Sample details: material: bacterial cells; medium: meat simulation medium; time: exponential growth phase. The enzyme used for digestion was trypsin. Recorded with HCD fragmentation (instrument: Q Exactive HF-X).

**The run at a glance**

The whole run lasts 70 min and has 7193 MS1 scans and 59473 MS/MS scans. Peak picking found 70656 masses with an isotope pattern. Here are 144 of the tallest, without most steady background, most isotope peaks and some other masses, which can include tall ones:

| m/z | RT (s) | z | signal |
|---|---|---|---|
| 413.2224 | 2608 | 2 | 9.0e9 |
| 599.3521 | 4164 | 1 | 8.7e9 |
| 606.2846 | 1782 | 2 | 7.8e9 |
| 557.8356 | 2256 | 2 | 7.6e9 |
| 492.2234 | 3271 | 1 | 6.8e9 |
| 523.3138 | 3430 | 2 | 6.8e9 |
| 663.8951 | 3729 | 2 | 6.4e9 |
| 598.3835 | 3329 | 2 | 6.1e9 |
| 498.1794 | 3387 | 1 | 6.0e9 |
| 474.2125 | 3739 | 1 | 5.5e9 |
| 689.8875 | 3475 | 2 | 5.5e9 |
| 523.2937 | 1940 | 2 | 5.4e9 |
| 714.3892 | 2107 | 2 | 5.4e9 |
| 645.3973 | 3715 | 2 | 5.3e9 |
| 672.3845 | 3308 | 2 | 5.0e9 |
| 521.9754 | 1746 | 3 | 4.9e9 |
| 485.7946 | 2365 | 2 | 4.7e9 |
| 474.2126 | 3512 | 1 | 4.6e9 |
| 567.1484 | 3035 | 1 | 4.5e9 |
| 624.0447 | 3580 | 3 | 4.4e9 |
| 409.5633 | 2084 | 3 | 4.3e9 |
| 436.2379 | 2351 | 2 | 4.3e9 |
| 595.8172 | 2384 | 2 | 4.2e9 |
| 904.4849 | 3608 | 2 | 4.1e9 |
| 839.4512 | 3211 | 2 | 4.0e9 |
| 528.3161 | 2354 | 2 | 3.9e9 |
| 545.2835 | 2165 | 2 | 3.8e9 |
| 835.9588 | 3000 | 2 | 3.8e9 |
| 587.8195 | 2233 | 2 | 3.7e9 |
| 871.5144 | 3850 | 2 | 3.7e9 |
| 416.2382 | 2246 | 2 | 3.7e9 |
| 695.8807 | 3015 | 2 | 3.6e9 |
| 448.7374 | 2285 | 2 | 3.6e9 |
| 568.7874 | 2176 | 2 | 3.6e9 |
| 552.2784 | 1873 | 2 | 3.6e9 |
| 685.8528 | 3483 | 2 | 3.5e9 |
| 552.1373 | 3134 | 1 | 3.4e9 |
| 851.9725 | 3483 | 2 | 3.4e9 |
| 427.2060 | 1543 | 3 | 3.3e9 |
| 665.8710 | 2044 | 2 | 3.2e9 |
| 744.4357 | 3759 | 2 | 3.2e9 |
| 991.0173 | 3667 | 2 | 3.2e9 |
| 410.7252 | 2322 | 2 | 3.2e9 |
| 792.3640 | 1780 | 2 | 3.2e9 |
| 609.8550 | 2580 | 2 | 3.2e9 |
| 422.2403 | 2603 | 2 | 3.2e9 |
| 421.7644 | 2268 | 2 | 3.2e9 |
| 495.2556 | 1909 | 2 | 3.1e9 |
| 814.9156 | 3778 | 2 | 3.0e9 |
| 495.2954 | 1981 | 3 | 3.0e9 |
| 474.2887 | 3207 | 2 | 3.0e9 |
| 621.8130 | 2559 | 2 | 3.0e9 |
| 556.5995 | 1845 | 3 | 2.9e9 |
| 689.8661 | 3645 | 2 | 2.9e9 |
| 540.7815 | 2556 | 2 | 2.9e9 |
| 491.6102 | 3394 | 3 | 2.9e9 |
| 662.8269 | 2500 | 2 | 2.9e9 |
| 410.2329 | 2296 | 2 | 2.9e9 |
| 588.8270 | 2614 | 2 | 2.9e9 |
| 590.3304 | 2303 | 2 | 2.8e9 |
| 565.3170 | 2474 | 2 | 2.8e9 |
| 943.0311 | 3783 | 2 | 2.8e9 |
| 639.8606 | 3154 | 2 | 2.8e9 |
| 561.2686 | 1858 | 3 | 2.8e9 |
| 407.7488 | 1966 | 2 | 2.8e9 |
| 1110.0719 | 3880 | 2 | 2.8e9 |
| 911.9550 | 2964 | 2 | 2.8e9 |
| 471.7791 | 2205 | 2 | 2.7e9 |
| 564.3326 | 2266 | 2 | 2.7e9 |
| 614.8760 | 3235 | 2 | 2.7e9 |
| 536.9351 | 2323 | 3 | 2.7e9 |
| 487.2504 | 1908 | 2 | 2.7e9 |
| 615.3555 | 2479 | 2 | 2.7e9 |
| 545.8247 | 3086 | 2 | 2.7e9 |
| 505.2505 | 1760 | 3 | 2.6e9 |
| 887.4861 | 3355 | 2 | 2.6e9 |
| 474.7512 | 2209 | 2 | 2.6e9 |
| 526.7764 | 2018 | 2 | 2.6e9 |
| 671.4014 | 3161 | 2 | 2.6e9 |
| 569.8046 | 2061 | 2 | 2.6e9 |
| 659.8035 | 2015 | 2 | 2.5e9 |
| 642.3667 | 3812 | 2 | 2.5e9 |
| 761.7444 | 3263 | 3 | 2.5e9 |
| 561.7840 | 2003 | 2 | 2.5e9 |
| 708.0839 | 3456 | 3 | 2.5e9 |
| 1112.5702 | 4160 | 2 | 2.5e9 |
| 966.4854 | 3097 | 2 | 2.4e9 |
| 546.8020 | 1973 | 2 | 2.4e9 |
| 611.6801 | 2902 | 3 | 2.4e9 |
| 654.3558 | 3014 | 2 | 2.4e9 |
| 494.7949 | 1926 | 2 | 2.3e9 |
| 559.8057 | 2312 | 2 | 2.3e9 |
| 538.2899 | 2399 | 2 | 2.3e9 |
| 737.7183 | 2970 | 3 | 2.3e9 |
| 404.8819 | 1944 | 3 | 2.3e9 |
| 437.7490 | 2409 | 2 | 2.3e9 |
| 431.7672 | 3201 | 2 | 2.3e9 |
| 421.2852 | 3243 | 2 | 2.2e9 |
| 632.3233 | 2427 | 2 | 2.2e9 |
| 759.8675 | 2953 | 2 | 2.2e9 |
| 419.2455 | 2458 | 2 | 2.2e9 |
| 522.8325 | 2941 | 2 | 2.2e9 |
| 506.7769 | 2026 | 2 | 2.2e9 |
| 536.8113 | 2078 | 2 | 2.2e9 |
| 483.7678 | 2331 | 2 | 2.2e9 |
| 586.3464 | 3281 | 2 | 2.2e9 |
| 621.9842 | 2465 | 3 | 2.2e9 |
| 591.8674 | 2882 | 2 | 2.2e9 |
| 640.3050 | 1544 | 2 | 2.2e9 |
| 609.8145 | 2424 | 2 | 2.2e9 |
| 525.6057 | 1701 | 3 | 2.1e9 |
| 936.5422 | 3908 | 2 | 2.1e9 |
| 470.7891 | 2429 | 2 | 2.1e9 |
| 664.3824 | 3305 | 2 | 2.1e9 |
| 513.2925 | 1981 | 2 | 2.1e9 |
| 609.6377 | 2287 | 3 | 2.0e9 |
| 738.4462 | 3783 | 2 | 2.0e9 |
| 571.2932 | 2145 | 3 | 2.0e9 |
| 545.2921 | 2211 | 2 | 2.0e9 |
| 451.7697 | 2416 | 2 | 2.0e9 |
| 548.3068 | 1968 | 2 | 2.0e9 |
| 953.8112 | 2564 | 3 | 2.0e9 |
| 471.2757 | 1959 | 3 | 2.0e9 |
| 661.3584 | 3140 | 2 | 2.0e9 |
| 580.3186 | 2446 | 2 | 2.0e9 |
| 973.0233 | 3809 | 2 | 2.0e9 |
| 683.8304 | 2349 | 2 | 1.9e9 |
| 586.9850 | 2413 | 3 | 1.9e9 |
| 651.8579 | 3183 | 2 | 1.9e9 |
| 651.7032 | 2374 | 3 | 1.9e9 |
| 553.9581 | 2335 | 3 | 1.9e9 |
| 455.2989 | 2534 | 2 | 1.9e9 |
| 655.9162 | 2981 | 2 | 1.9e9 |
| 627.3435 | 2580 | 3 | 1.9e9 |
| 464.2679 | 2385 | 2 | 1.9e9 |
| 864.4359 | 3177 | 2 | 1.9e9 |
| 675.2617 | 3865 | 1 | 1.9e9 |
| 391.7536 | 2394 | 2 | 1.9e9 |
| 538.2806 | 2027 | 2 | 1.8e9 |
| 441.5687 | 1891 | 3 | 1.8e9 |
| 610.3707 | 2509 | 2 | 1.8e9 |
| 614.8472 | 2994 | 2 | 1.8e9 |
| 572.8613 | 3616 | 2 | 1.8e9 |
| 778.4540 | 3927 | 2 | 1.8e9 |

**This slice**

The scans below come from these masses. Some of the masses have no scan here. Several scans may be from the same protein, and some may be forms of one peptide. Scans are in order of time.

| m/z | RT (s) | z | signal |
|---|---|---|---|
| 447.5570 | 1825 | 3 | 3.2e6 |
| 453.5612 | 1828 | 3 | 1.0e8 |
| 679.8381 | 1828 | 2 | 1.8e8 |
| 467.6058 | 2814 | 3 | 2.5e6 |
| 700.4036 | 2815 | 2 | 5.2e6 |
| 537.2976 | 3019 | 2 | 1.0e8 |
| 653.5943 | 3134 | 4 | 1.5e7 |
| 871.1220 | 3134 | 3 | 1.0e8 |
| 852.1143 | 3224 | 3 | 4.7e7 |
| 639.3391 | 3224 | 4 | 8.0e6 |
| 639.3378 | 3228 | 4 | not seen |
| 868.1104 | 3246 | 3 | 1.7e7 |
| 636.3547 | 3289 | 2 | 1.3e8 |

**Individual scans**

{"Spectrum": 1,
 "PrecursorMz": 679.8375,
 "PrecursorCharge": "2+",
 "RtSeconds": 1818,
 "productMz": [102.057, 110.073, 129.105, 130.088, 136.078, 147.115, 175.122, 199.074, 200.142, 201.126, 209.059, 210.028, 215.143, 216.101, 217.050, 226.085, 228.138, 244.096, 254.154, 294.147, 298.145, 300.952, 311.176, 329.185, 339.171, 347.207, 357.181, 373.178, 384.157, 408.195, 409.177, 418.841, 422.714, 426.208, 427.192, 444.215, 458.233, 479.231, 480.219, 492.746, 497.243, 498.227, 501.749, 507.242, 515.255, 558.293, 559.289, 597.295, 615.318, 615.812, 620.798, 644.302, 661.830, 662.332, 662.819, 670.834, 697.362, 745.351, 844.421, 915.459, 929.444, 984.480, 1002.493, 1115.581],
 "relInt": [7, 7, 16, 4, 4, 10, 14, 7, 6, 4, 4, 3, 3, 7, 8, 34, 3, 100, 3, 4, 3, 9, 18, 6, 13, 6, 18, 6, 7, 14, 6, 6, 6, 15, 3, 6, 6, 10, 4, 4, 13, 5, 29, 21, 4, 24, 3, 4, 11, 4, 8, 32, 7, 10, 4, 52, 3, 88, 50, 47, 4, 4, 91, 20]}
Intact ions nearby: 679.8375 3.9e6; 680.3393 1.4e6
First choice: ENISAVTHC(cam)ATR - secure
Protein: PTS trehalose transporter subunit IIBC (CKN69_02425, A0A2R8A4Q4)
Fragment assignments:
102.06  a1
110.07  imm H
175.12  y1
200.14  int(NI-CO)
201.13  int(IS)
216.10  a2
226.09  b2-H2O
228.14  int(NI)
244.10  b2
329.19  a3
339.17  b3-H2O
347.21  y3
357.18  b3
373.18  y6++
422.71  y7++
426.21  b4-H2O
427.19  b4-NH3
444.22  b4
458.23  y8++
492.75  y9-H2O++
497.24  b5-H2O
498.23  b5-NH3
501.75  y9++
507.24  y4
515.26  b5
558.29  y10++
597.30  b6-NH3
615.32  y11++
644.30  y5
670.83  p-H2O++
697.36  b7-H2O
745.35  y6
844.42  y7
915.46  y8
984.48  y9-H2O
1002.49  y9
1115.58  y10

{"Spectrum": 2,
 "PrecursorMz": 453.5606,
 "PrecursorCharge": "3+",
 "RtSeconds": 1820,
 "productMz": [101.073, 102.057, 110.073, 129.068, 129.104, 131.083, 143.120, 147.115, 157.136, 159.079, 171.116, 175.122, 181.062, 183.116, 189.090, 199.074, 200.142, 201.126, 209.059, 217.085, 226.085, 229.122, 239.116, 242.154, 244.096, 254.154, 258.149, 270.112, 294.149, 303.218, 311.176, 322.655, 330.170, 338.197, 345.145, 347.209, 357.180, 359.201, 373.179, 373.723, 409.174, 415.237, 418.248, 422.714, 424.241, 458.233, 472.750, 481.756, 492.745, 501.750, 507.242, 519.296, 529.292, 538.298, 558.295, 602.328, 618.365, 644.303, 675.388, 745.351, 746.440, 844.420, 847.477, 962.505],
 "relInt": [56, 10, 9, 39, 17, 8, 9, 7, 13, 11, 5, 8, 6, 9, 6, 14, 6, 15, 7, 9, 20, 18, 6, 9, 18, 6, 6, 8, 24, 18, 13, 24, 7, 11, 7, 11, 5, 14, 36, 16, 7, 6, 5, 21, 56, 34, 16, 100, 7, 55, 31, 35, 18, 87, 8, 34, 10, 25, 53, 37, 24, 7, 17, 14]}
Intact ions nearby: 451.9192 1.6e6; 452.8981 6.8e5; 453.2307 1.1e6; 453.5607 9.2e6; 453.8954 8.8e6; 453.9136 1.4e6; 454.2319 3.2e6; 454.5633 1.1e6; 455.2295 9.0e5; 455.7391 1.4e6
The same neutral mass as scan 1, in a different charge state and at about the same time. The peaks in common include that scan's y5, y6, y6++, y7, y7++, y8++, y9++ and y10++.
First choice: ENISAVTHC(cam)ATR - secure
Protein: PTS trehalose transporter subunit IIBC (CKN69_02425, A0A2R8A4Q4)
Fragment assignments:
102.06  a1
110.07  imm H
175.12  y1
226.09  b2-H2O
244.10  b2
258.15  int(SAV)
322.66  y5++
347.21  y3
357.18  b3
373.18  y6++
422.71  y7++
458.23  y8++
492.75  y9-H2O++
501.75  y9++
507.24  y4
558.30  y10++
644.30  y5
745.35  y6
844.42  y7

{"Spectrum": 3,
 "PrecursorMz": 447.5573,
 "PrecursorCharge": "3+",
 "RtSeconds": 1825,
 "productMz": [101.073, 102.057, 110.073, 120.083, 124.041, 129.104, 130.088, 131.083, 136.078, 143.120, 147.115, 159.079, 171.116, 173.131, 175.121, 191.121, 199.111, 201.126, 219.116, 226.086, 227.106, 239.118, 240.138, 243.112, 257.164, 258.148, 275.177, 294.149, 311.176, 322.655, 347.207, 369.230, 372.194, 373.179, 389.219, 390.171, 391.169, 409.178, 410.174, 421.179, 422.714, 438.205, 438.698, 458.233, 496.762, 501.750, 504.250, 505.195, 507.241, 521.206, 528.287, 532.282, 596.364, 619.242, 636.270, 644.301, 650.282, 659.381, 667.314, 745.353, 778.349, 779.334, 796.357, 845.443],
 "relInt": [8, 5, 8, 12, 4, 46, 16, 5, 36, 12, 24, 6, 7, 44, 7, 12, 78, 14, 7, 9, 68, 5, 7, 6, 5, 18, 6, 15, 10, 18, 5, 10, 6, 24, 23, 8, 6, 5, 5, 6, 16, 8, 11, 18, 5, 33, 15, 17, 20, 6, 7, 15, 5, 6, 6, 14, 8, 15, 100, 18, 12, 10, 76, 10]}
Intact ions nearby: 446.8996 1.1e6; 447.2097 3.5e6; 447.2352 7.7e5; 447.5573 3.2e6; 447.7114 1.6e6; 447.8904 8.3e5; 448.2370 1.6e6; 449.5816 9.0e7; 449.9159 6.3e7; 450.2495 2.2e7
Compared with scan 2, the neutral mass is about 18.01 Da lighter. Recurring here: scan 2's y4, y5, y5++, y6, y6++, y7++, y8++ and y9++. Shifted by that mass: that scan's b2 to 226.09.
First choice: (pyro)-ENISAVTHC(cam)ATR - favoured
Protein: PTS trehalose transporter subunit IIBC (CKN69_02425, A0A2R8A4Q4), if the peptide is right
Fragment assignments:
102.06  imm E
110.07  imm H
175.12  y1
226.09  b2
311.18  a3
322.66  y5++
347.21  y3
373.18  y6++
409.18  b4-NH3
422.71  y7++
458.23  y8++
501.75  y9++
507.24  y4
644.30  y5
745.35  y6

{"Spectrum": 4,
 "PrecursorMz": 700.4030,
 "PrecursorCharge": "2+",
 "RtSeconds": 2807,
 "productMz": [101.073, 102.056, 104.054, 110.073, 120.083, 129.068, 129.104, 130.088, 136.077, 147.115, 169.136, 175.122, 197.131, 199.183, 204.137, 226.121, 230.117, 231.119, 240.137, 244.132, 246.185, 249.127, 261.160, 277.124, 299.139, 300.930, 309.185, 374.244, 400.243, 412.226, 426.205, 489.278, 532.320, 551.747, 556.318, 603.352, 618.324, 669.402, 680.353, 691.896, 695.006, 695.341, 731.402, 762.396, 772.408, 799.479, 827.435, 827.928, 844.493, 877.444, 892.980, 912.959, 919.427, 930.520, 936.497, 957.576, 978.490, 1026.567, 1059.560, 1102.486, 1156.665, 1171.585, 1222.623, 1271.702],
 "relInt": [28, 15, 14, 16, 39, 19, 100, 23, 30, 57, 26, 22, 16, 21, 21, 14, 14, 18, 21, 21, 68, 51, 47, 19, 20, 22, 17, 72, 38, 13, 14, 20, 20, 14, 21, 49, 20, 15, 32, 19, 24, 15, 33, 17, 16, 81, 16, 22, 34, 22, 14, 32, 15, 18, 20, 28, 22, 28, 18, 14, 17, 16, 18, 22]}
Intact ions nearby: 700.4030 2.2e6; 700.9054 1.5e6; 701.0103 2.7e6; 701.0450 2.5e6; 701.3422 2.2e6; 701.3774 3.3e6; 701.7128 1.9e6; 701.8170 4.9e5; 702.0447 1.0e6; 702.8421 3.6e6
First choice: KDAQLLLEDIGGK - secure
Protein: PTS trehalose transporter subunit IIBC (CKN69_02425, A0A2R8A4Q4)
Fragment assignments:
101.07  imm Q
102.06  imm E
129.10  y1-H2O
130.09  y1-NH3
147.12  y1
204.14  y2
226.12  b2-H2O
244.13  b2
261.16  y3
374.24  y4
426.21  b4-NH3
489.28  y5
556.32  b5
618.32  y6
669.40  b6
691.90  p-NH3++
731.40  y7
844.49  y8
957.58  y9
1026.57  b9
1156.67  y11
1271.70  y12
Probable second peptide in the scan: GATSLQAIHYEMPVASAQVK, charge 3, m/z 701.04; its peaks: b2 129.07, b3 230.12, y2 246.19, y5 532.32, y6 603.35, y8 799.48, y9 930.52, y10 1059.56, b11 1171.59, y11 1222.62

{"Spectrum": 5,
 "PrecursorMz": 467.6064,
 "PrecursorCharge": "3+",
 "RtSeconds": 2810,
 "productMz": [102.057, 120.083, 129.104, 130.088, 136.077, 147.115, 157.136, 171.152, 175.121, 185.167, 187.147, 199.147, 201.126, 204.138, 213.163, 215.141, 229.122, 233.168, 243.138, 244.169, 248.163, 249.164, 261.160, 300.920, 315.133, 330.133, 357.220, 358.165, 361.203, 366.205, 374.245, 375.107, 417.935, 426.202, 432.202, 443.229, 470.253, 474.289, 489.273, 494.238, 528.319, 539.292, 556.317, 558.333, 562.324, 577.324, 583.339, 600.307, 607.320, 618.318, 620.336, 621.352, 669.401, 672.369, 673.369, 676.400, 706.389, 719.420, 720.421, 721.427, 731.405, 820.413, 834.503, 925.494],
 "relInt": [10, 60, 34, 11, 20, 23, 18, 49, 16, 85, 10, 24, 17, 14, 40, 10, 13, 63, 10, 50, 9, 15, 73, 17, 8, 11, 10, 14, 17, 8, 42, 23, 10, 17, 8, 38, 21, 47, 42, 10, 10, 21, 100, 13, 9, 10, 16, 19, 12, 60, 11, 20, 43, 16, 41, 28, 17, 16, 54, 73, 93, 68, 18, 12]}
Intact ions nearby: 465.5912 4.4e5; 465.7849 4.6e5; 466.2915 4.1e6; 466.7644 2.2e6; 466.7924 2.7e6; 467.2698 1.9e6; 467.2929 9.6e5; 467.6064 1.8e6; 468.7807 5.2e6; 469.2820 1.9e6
First choice: KDAQLLLEDIGGK isolated at M+1 - secure
Protein: PTS trehalose transporter subunit IIBC (CKN69_02425, A0A2R8A4Q4)
Fragment assignments:
102.06  imm E
129.10  y1-H2O
130.09  y1-NH3
147.12  y1
204.14  y2
261.16  y3
315.13  int(DAQ)
357.22  y4-NH3
358.17  int(LED)
366.21  y7++
374.25  y4
426.20  b4-NH3
443.23  b4
489.27  y5
528.32  a5
539.29  b5-NH3
556.32  b5
600.31  y6-H2O
618.32  y6
669.40  b6
731.41  y7

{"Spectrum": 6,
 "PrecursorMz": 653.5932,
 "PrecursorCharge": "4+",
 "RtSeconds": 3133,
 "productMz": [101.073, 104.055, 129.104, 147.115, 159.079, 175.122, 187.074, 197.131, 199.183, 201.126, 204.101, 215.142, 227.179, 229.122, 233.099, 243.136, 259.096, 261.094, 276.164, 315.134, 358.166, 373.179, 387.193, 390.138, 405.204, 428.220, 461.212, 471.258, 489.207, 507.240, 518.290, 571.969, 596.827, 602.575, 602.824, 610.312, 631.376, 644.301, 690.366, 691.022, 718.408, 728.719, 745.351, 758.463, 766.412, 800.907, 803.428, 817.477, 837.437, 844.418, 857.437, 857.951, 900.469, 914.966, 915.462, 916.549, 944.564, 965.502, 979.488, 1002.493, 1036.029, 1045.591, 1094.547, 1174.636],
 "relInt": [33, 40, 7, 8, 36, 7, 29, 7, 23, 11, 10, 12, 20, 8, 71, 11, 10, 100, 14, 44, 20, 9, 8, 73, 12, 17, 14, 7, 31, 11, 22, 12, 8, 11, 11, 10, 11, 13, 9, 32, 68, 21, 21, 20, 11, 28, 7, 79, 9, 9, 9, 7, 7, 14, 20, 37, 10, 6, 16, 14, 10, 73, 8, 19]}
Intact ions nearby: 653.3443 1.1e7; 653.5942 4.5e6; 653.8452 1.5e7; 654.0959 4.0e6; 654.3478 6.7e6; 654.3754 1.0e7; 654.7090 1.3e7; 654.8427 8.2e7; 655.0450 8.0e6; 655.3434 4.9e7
Relative to scan 1, the neutral mass is about 1252.68 Da heavier. Shared peaks include that scan's y1, y4, y5, y6, y6++, y7, y8 and y9.
First choice: DAQLLLEDIGGKENISAVTHC(cam)ATR - secure
Protein: PTS trehalose transporter subunit IIBC (CKN69_02425, A0A2R8A4Q4)
Fragment assignments:
101.07  imm Q
159.08  a2
175.12  y1
187.07  b2
315.13  b3
358.17  int(LED)
373.18  y6++
428.22  b4
507.24  y4
571.97  y16+++
610.31  y17+++
644.30  y5
691.02  y19+++
728.72  y20+++
745.35  y6
766.41  y21+++
800.91  y15++
844.42  y7
914.97  y17++
915.46  y8
979.49  y18++
1002.49  y9
1036.03  y19++

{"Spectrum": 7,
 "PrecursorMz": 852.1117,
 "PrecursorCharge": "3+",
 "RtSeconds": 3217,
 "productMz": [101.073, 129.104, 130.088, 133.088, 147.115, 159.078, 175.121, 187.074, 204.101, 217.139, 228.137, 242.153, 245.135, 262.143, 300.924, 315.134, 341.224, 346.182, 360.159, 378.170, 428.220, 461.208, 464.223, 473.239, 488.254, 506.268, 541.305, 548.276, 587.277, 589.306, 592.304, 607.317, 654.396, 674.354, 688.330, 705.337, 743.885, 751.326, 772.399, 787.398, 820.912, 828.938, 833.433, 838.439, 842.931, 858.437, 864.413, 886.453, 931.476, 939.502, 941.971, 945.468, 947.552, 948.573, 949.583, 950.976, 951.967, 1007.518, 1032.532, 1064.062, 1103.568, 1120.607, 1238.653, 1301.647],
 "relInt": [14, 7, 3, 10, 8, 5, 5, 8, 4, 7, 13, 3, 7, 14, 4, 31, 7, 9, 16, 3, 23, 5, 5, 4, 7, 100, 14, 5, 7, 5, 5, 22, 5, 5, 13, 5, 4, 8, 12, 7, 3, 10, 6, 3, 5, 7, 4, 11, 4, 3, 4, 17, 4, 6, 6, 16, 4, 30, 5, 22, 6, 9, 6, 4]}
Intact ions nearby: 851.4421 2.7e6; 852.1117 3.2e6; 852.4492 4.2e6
Against scan 6, the neutral mass is about 57.03 Da lighter. The peaks in common include that scan's b2, b3, b4 and y1. Shifted by that mass: scan 6's y5 to 587.28, y6 to 688.33, y7 to 787.40, y8 to 858.44, y9 to 945.47.
First choice: DAQLLLEDIGGKENISAVTHCATR - secure
Protein: PTS trehalose transporter subunit IIBC (CKN69_02425, A0A2R8A4Q4)
Fragment assignments:
101.07  imm Q
159.08  a2
175.12  y1
187.07  b2
228.14  int(NI)
242.15  int(QL)
315.13  b3
428.22  b4
473.24  y9++
541.31  b5
587.28  y5
654.40  b6
688.33  y6
743.89  y14++
772.40  y15++
787.40  y7
828.94  y16++
858.44  y8
886.45  y17++
941.97  y18-H2O++
945.47  y9
950.98  y18++
1007.52  y19++
1064.06  y20++
1120.61  y21++
1301.65  y12

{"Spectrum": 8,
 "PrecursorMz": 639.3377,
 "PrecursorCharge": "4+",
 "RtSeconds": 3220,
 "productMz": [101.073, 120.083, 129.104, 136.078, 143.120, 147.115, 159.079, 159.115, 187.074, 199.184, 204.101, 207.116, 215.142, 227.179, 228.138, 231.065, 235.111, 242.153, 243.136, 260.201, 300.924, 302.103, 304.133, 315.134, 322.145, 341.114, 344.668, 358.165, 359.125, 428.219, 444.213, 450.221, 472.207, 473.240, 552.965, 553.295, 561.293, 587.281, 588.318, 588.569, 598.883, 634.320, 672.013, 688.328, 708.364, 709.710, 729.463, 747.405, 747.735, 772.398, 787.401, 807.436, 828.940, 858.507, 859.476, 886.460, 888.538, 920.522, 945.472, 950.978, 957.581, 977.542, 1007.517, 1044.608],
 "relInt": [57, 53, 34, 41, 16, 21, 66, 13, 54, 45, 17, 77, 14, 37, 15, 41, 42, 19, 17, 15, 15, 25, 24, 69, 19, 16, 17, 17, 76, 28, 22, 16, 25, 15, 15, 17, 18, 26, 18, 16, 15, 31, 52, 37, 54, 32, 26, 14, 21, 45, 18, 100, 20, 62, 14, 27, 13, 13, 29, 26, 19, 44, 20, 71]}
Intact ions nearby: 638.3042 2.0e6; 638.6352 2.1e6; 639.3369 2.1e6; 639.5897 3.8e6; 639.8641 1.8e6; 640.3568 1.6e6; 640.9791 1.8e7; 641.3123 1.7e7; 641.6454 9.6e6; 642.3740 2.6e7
The same neutral mass as scan 7, in a different charge state and at about the same time. Shared peaks include that scan's y7, y9, y9++, y15++, y16++, y17++, y18++ and y19++.
First choice: DAQLLLEDIGGKENISAVTHCATR - secure
Protein: PTS trehalose transporter subunit IIBC (CKN69_02425, A0A2R8A4Q4)
Fragment assignments:
101.07  imm Q
159.08  a2
187.07  b2
228.14  int(IGG)
315.13  b3
344.67  y6++
358.17  int(LED)
428.22  b4
444.21  int(ENIS)
450.22  y4
473.24  y9++
552.97  y16+++
553.30  y16+++ iso1
587.28  y5
634.32  y18+++
672.01  y19+++
688.33  y6
709.71  y20+++
747.41  y21+++
747.74  y21+++ iso1
772.40  y15++
787.40  y7
828.94  y16++
886.46  y17++
945.47  y9
950.98  y18++
1007.52  y19++

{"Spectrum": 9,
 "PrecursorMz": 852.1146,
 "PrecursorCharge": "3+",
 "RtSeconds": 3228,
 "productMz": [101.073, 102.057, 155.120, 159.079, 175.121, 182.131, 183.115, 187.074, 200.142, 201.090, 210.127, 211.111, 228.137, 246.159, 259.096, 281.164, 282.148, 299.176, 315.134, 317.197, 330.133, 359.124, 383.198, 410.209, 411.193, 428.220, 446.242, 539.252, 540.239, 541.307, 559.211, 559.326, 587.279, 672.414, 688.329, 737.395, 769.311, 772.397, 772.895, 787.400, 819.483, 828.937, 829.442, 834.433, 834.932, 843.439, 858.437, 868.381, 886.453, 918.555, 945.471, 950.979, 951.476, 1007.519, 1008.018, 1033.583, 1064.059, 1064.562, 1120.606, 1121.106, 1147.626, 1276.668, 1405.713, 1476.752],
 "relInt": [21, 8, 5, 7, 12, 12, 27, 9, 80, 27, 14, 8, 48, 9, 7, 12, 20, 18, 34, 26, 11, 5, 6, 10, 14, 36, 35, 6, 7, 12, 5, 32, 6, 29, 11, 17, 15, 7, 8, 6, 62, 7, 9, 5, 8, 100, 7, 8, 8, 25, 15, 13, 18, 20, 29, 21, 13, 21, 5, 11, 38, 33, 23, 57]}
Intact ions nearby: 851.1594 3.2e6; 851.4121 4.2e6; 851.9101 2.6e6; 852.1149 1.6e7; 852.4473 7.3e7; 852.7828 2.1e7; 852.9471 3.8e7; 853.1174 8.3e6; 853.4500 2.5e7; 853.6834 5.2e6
Same neutral mass as scan 8, in a different charge state and at about the same time. Recurring here: that scan's y6, y7, y9, y15++, y16++, y17++, y18++ and y19++.
First choice: DAQLLLEDIGGKENISAVTHCATR - secure
Protein: PTS trehalose transporter subunit IIBC (CKN69_02425, A0A2R8A4Q4)
Fragment assignments:
101.07  imm Q
102.06  imm E
159.08  a2
175.12  y1
187.07  b2
228.14  int(IGG)
315.13  b3
410.21  b4-H2O
411.19  b4-NH3
428.22  b4
541.31  b5
587.28  y5
688.33  y6
772.40  y15++
772.90  y15++ iso1
787.40  y7
828.94  y16++
829.44  y16++ iso1
858.44  y8
886.45  y17++
945.47  y9
950.98  y18++
951.48  y18++ iso1
1007.52  y19++
1008.02  y19++ iso1
1064.06  y20++
1064.56  y20++ iso1
1120.61  y21++
1121.11  y21++ iso1

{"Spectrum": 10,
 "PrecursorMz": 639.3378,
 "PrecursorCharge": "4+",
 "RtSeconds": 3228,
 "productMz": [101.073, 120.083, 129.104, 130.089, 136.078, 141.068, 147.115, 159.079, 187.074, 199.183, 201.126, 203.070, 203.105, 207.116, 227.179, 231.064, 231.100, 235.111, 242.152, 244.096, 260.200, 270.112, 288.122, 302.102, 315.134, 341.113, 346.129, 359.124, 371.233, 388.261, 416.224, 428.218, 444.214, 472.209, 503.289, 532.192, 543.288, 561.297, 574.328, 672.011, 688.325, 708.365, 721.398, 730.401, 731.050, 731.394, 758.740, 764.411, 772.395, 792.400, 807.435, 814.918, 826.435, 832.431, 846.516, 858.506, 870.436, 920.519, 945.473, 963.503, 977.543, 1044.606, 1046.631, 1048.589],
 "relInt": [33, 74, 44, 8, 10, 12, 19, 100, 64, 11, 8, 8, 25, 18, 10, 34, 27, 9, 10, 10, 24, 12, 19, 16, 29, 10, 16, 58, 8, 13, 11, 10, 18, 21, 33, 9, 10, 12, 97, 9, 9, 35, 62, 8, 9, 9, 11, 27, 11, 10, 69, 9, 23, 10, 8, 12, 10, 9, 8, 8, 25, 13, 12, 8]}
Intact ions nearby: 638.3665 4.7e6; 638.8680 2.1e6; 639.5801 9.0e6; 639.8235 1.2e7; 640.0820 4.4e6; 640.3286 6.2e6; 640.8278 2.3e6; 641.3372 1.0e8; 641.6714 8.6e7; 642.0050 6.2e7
Same neutral mass as scan 9, in a different charge state and at about the same time. Recurring here: scan 9's b2, b3, b4, y6, y9 and y15++.
First choice: DAQLLLEDIGGKENISAVTHCATR - favoured
Protein: PTS trehalose transporter subunit IIBC (CKN69_02425, A0A2R8A4Q4), if the peptide is right
Fragment assignments:
101.07  imm Q
159.08  a2
187.07  b2
315.13  b3
428.22  b4
672.01  y19+++
688.33  y6
772.40  y15++
945.47  y9

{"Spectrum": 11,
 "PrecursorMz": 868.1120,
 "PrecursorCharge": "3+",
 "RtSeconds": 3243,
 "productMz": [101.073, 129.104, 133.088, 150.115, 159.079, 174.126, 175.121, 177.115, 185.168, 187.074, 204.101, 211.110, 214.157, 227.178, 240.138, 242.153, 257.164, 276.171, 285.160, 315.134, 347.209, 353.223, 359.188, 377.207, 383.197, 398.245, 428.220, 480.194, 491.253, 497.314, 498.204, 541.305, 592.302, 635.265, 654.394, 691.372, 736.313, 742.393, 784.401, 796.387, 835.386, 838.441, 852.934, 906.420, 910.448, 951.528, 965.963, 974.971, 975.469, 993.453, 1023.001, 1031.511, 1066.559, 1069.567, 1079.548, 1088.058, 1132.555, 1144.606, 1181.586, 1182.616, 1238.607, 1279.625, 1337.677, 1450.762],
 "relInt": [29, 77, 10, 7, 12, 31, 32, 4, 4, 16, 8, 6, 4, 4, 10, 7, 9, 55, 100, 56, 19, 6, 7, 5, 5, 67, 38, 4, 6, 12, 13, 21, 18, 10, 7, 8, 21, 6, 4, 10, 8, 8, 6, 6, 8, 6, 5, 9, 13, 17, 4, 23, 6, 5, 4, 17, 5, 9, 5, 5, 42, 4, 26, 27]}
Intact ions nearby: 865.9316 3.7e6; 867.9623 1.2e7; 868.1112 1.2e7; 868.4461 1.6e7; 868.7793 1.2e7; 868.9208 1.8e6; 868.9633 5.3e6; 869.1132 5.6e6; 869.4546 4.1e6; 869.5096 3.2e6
Against scan 6, this peptide measures about 9.03 Da lighter. The peaks in common include scan 6's b2, b3, b4 and y1. Shifted by that mass: scan 6's y4 to 498.20, y5 to 635.27, y6 to 736.31, y7 to 835.39, y8 to 906.42.
First choice: DAQLLLEDIGGKENISAVTHC(triox)ATR - probable
Protein: PTS trehalose transporter subunit IIBC (CKN69_02425, A0A2R8A4Q4)
Fragment assignments:
101.07  imm Q
159.08  a2
175.12  y1
187.07  b2
214.16  int(QL-CO)
227.18  int(LL)
242.15  int(QL)
276.17  y2
315.13  b3
347.21  y3
428.22  b4
480.19  y4-H2O
498.20  y4
541.31  b5
635.27  y5
654.39  b6
736.31  y6
796.39  y15++
835.39  y7
852.93  y16++
906.42  y8
910.45  y17++
965.96  y18-H2O++
974.97  y18++
975.47  y18++ iso1
993.45  y9
1023.00  y19-NH3++
1031.51  y19++
1079.55  y20-NH3++
1088.06  y20++
1144.61  y21++

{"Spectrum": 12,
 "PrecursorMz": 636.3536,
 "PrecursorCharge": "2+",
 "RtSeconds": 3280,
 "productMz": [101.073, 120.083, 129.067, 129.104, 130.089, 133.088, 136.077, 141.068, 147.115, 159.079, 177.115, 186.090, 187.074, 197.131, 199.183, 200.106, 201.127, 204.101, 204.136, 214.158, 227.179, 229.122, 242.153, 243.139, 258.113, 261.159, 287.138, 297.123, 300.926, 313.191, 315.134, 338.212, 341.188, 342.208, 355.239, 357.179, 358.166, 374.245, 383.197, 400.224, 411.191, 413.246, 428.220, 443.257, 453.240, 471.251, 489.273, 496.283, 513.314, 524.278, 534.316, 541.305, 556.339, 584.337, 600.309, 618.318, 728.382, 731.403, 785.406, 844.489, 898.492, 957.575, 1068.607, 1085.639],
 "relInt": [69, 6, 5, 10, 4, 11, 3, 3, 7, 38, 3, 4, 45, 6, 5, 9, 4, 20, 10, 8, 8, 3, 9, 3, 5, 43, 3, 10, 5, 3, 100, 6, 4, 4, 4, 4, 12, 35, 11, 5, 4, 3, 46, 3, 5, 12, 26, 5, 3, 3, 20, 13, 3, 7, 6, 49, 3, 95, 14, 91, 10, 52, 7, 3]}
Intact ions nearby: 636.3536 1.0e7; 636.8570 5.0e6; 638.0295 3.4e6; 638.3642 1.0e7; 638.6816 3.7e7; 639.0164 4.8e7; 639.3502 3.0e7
Compared with scan 4, this peptide measures about 128.10 Da lighter. Recurring here: that scan's y2, y3, y4, y5, y6, y7, y8 and y9. Shifted by that mass: that scan's b5 to 428.22 (b4 here), b6 to 541.31 (b5 here).
First choice: DAQLLLEDIGGK - secure
Protein: PTS trehalose transporter subunit IIBC (CKN69_02425, A0A2R8A4Q4)
Fragment assignments:
101.07  imm Q
129.10  y1-H2O
130.09  y1-NH3
147.12  y1
159.08  a2
187.07  b2
199.18  int(LL-CO)
200.11  int(AQ)
201.13  int(DI-CO)
204.14  y2
214.16  int(QL-CO)
227.18  int(LL)
229.12  int(DI)
242.15  int(QL)
243.14  int(LE)
261.16  y3
287.14  a3
297.12  b3-H2O
313.19  int(AQL)
315.13  b3
355.24  int(QLL)
358.17  int(LED)
374.25  y4
400.22  a4
411.19  b4-NH3
428.22  b4
471.25  int(LLED)
489.27  y5
524.28  b5-NH3
534.32  y10-H2O++
541.31  b5
600.31  y6-H2O
618.32  y6
731.40  y7
844.49  y8
957.58  y9
1068.61  y10-NH3
1085.64  y10

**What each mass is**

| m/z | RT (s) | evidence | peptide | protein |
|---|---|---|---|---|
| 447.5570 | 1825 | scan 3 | (pyro)-ENISAVTHC(cam)ATR (uncertain) | PTS trehalose transporter subunit IIBC (A0A2R8A4Q4), if the peptide is right |
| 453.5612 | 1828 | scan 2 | ENISAVTHC(cam)ATR | PTS trehalose transporter subunit IIBC (A0A2R8A4Q4) |
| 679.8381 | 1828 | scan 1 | ENISAVTHC(cam)ATR | PTS trehalose transporter subunit IIBC (A0A2R8A4Q4) |
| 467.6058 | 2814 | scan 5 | KDAQLLLEDIGGK isolated at M+1 | PTS trehalose transporter subunit IIBC (A0A2R8A4Q4) |
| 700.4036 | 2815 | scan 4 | KDAQLLLEDIGGK | PTS trehalose transporter subunit IIBC (A0A2R8A4Q4) |
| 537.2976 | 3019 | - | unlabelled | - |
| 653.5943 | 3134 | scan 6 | DAQLLLEDIGGKENISAVTHC(cam)ATR | PTS trehalose transporter subunit IIBC (A0A2R8A4Q4) |
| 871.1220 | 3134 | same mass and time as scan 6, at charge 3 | DAQLLLEDIGGKENISAVTHC(cam)ATR | PTS trehalose transporter subunit IIBC (A0A2R8A4Q4) |
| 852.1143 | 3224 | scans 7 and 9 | DAQLLLEDIGGKENISAVTHCATR | PTS trehalose transporter subunit IIBC (A0A2R8A4Q4) |
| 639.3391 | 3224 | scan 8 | DAQLLLEDIGGKENISAVTHCATR | PTS trehalose transporter subunit IIBC (A0A2R8A4Q4) |
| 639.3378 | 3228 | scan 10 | DAQLLLEDIGGKENISAVTHCATR (uncertain) | PTS trehalose transporter subunit IIBC (A0A2R8A4Q4), if the peptide is right |
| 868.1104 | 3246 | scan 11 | DAQLLLEDIGGKENISAVTHC(triox)ATR | PTS trehalose transporter subunit IIBC (A0A2R8A4Q4) |
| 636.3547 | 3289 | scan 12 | DAQLLLEDIGGK | PTS trehalose transporter subunit IIBC (A0A2R8A4Q4) |

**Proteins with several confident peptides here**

- Scans 1, 2, 4, 5, 6, 7, 8, 9, 11 and 12: 4 peptides of PTS trehalose transporter subunit IIBC (CKN69_02425, A0A2R8A4Q4). These scans cover residues 6-30 of its 485 residues. Scans 3 and 10 may belong here too.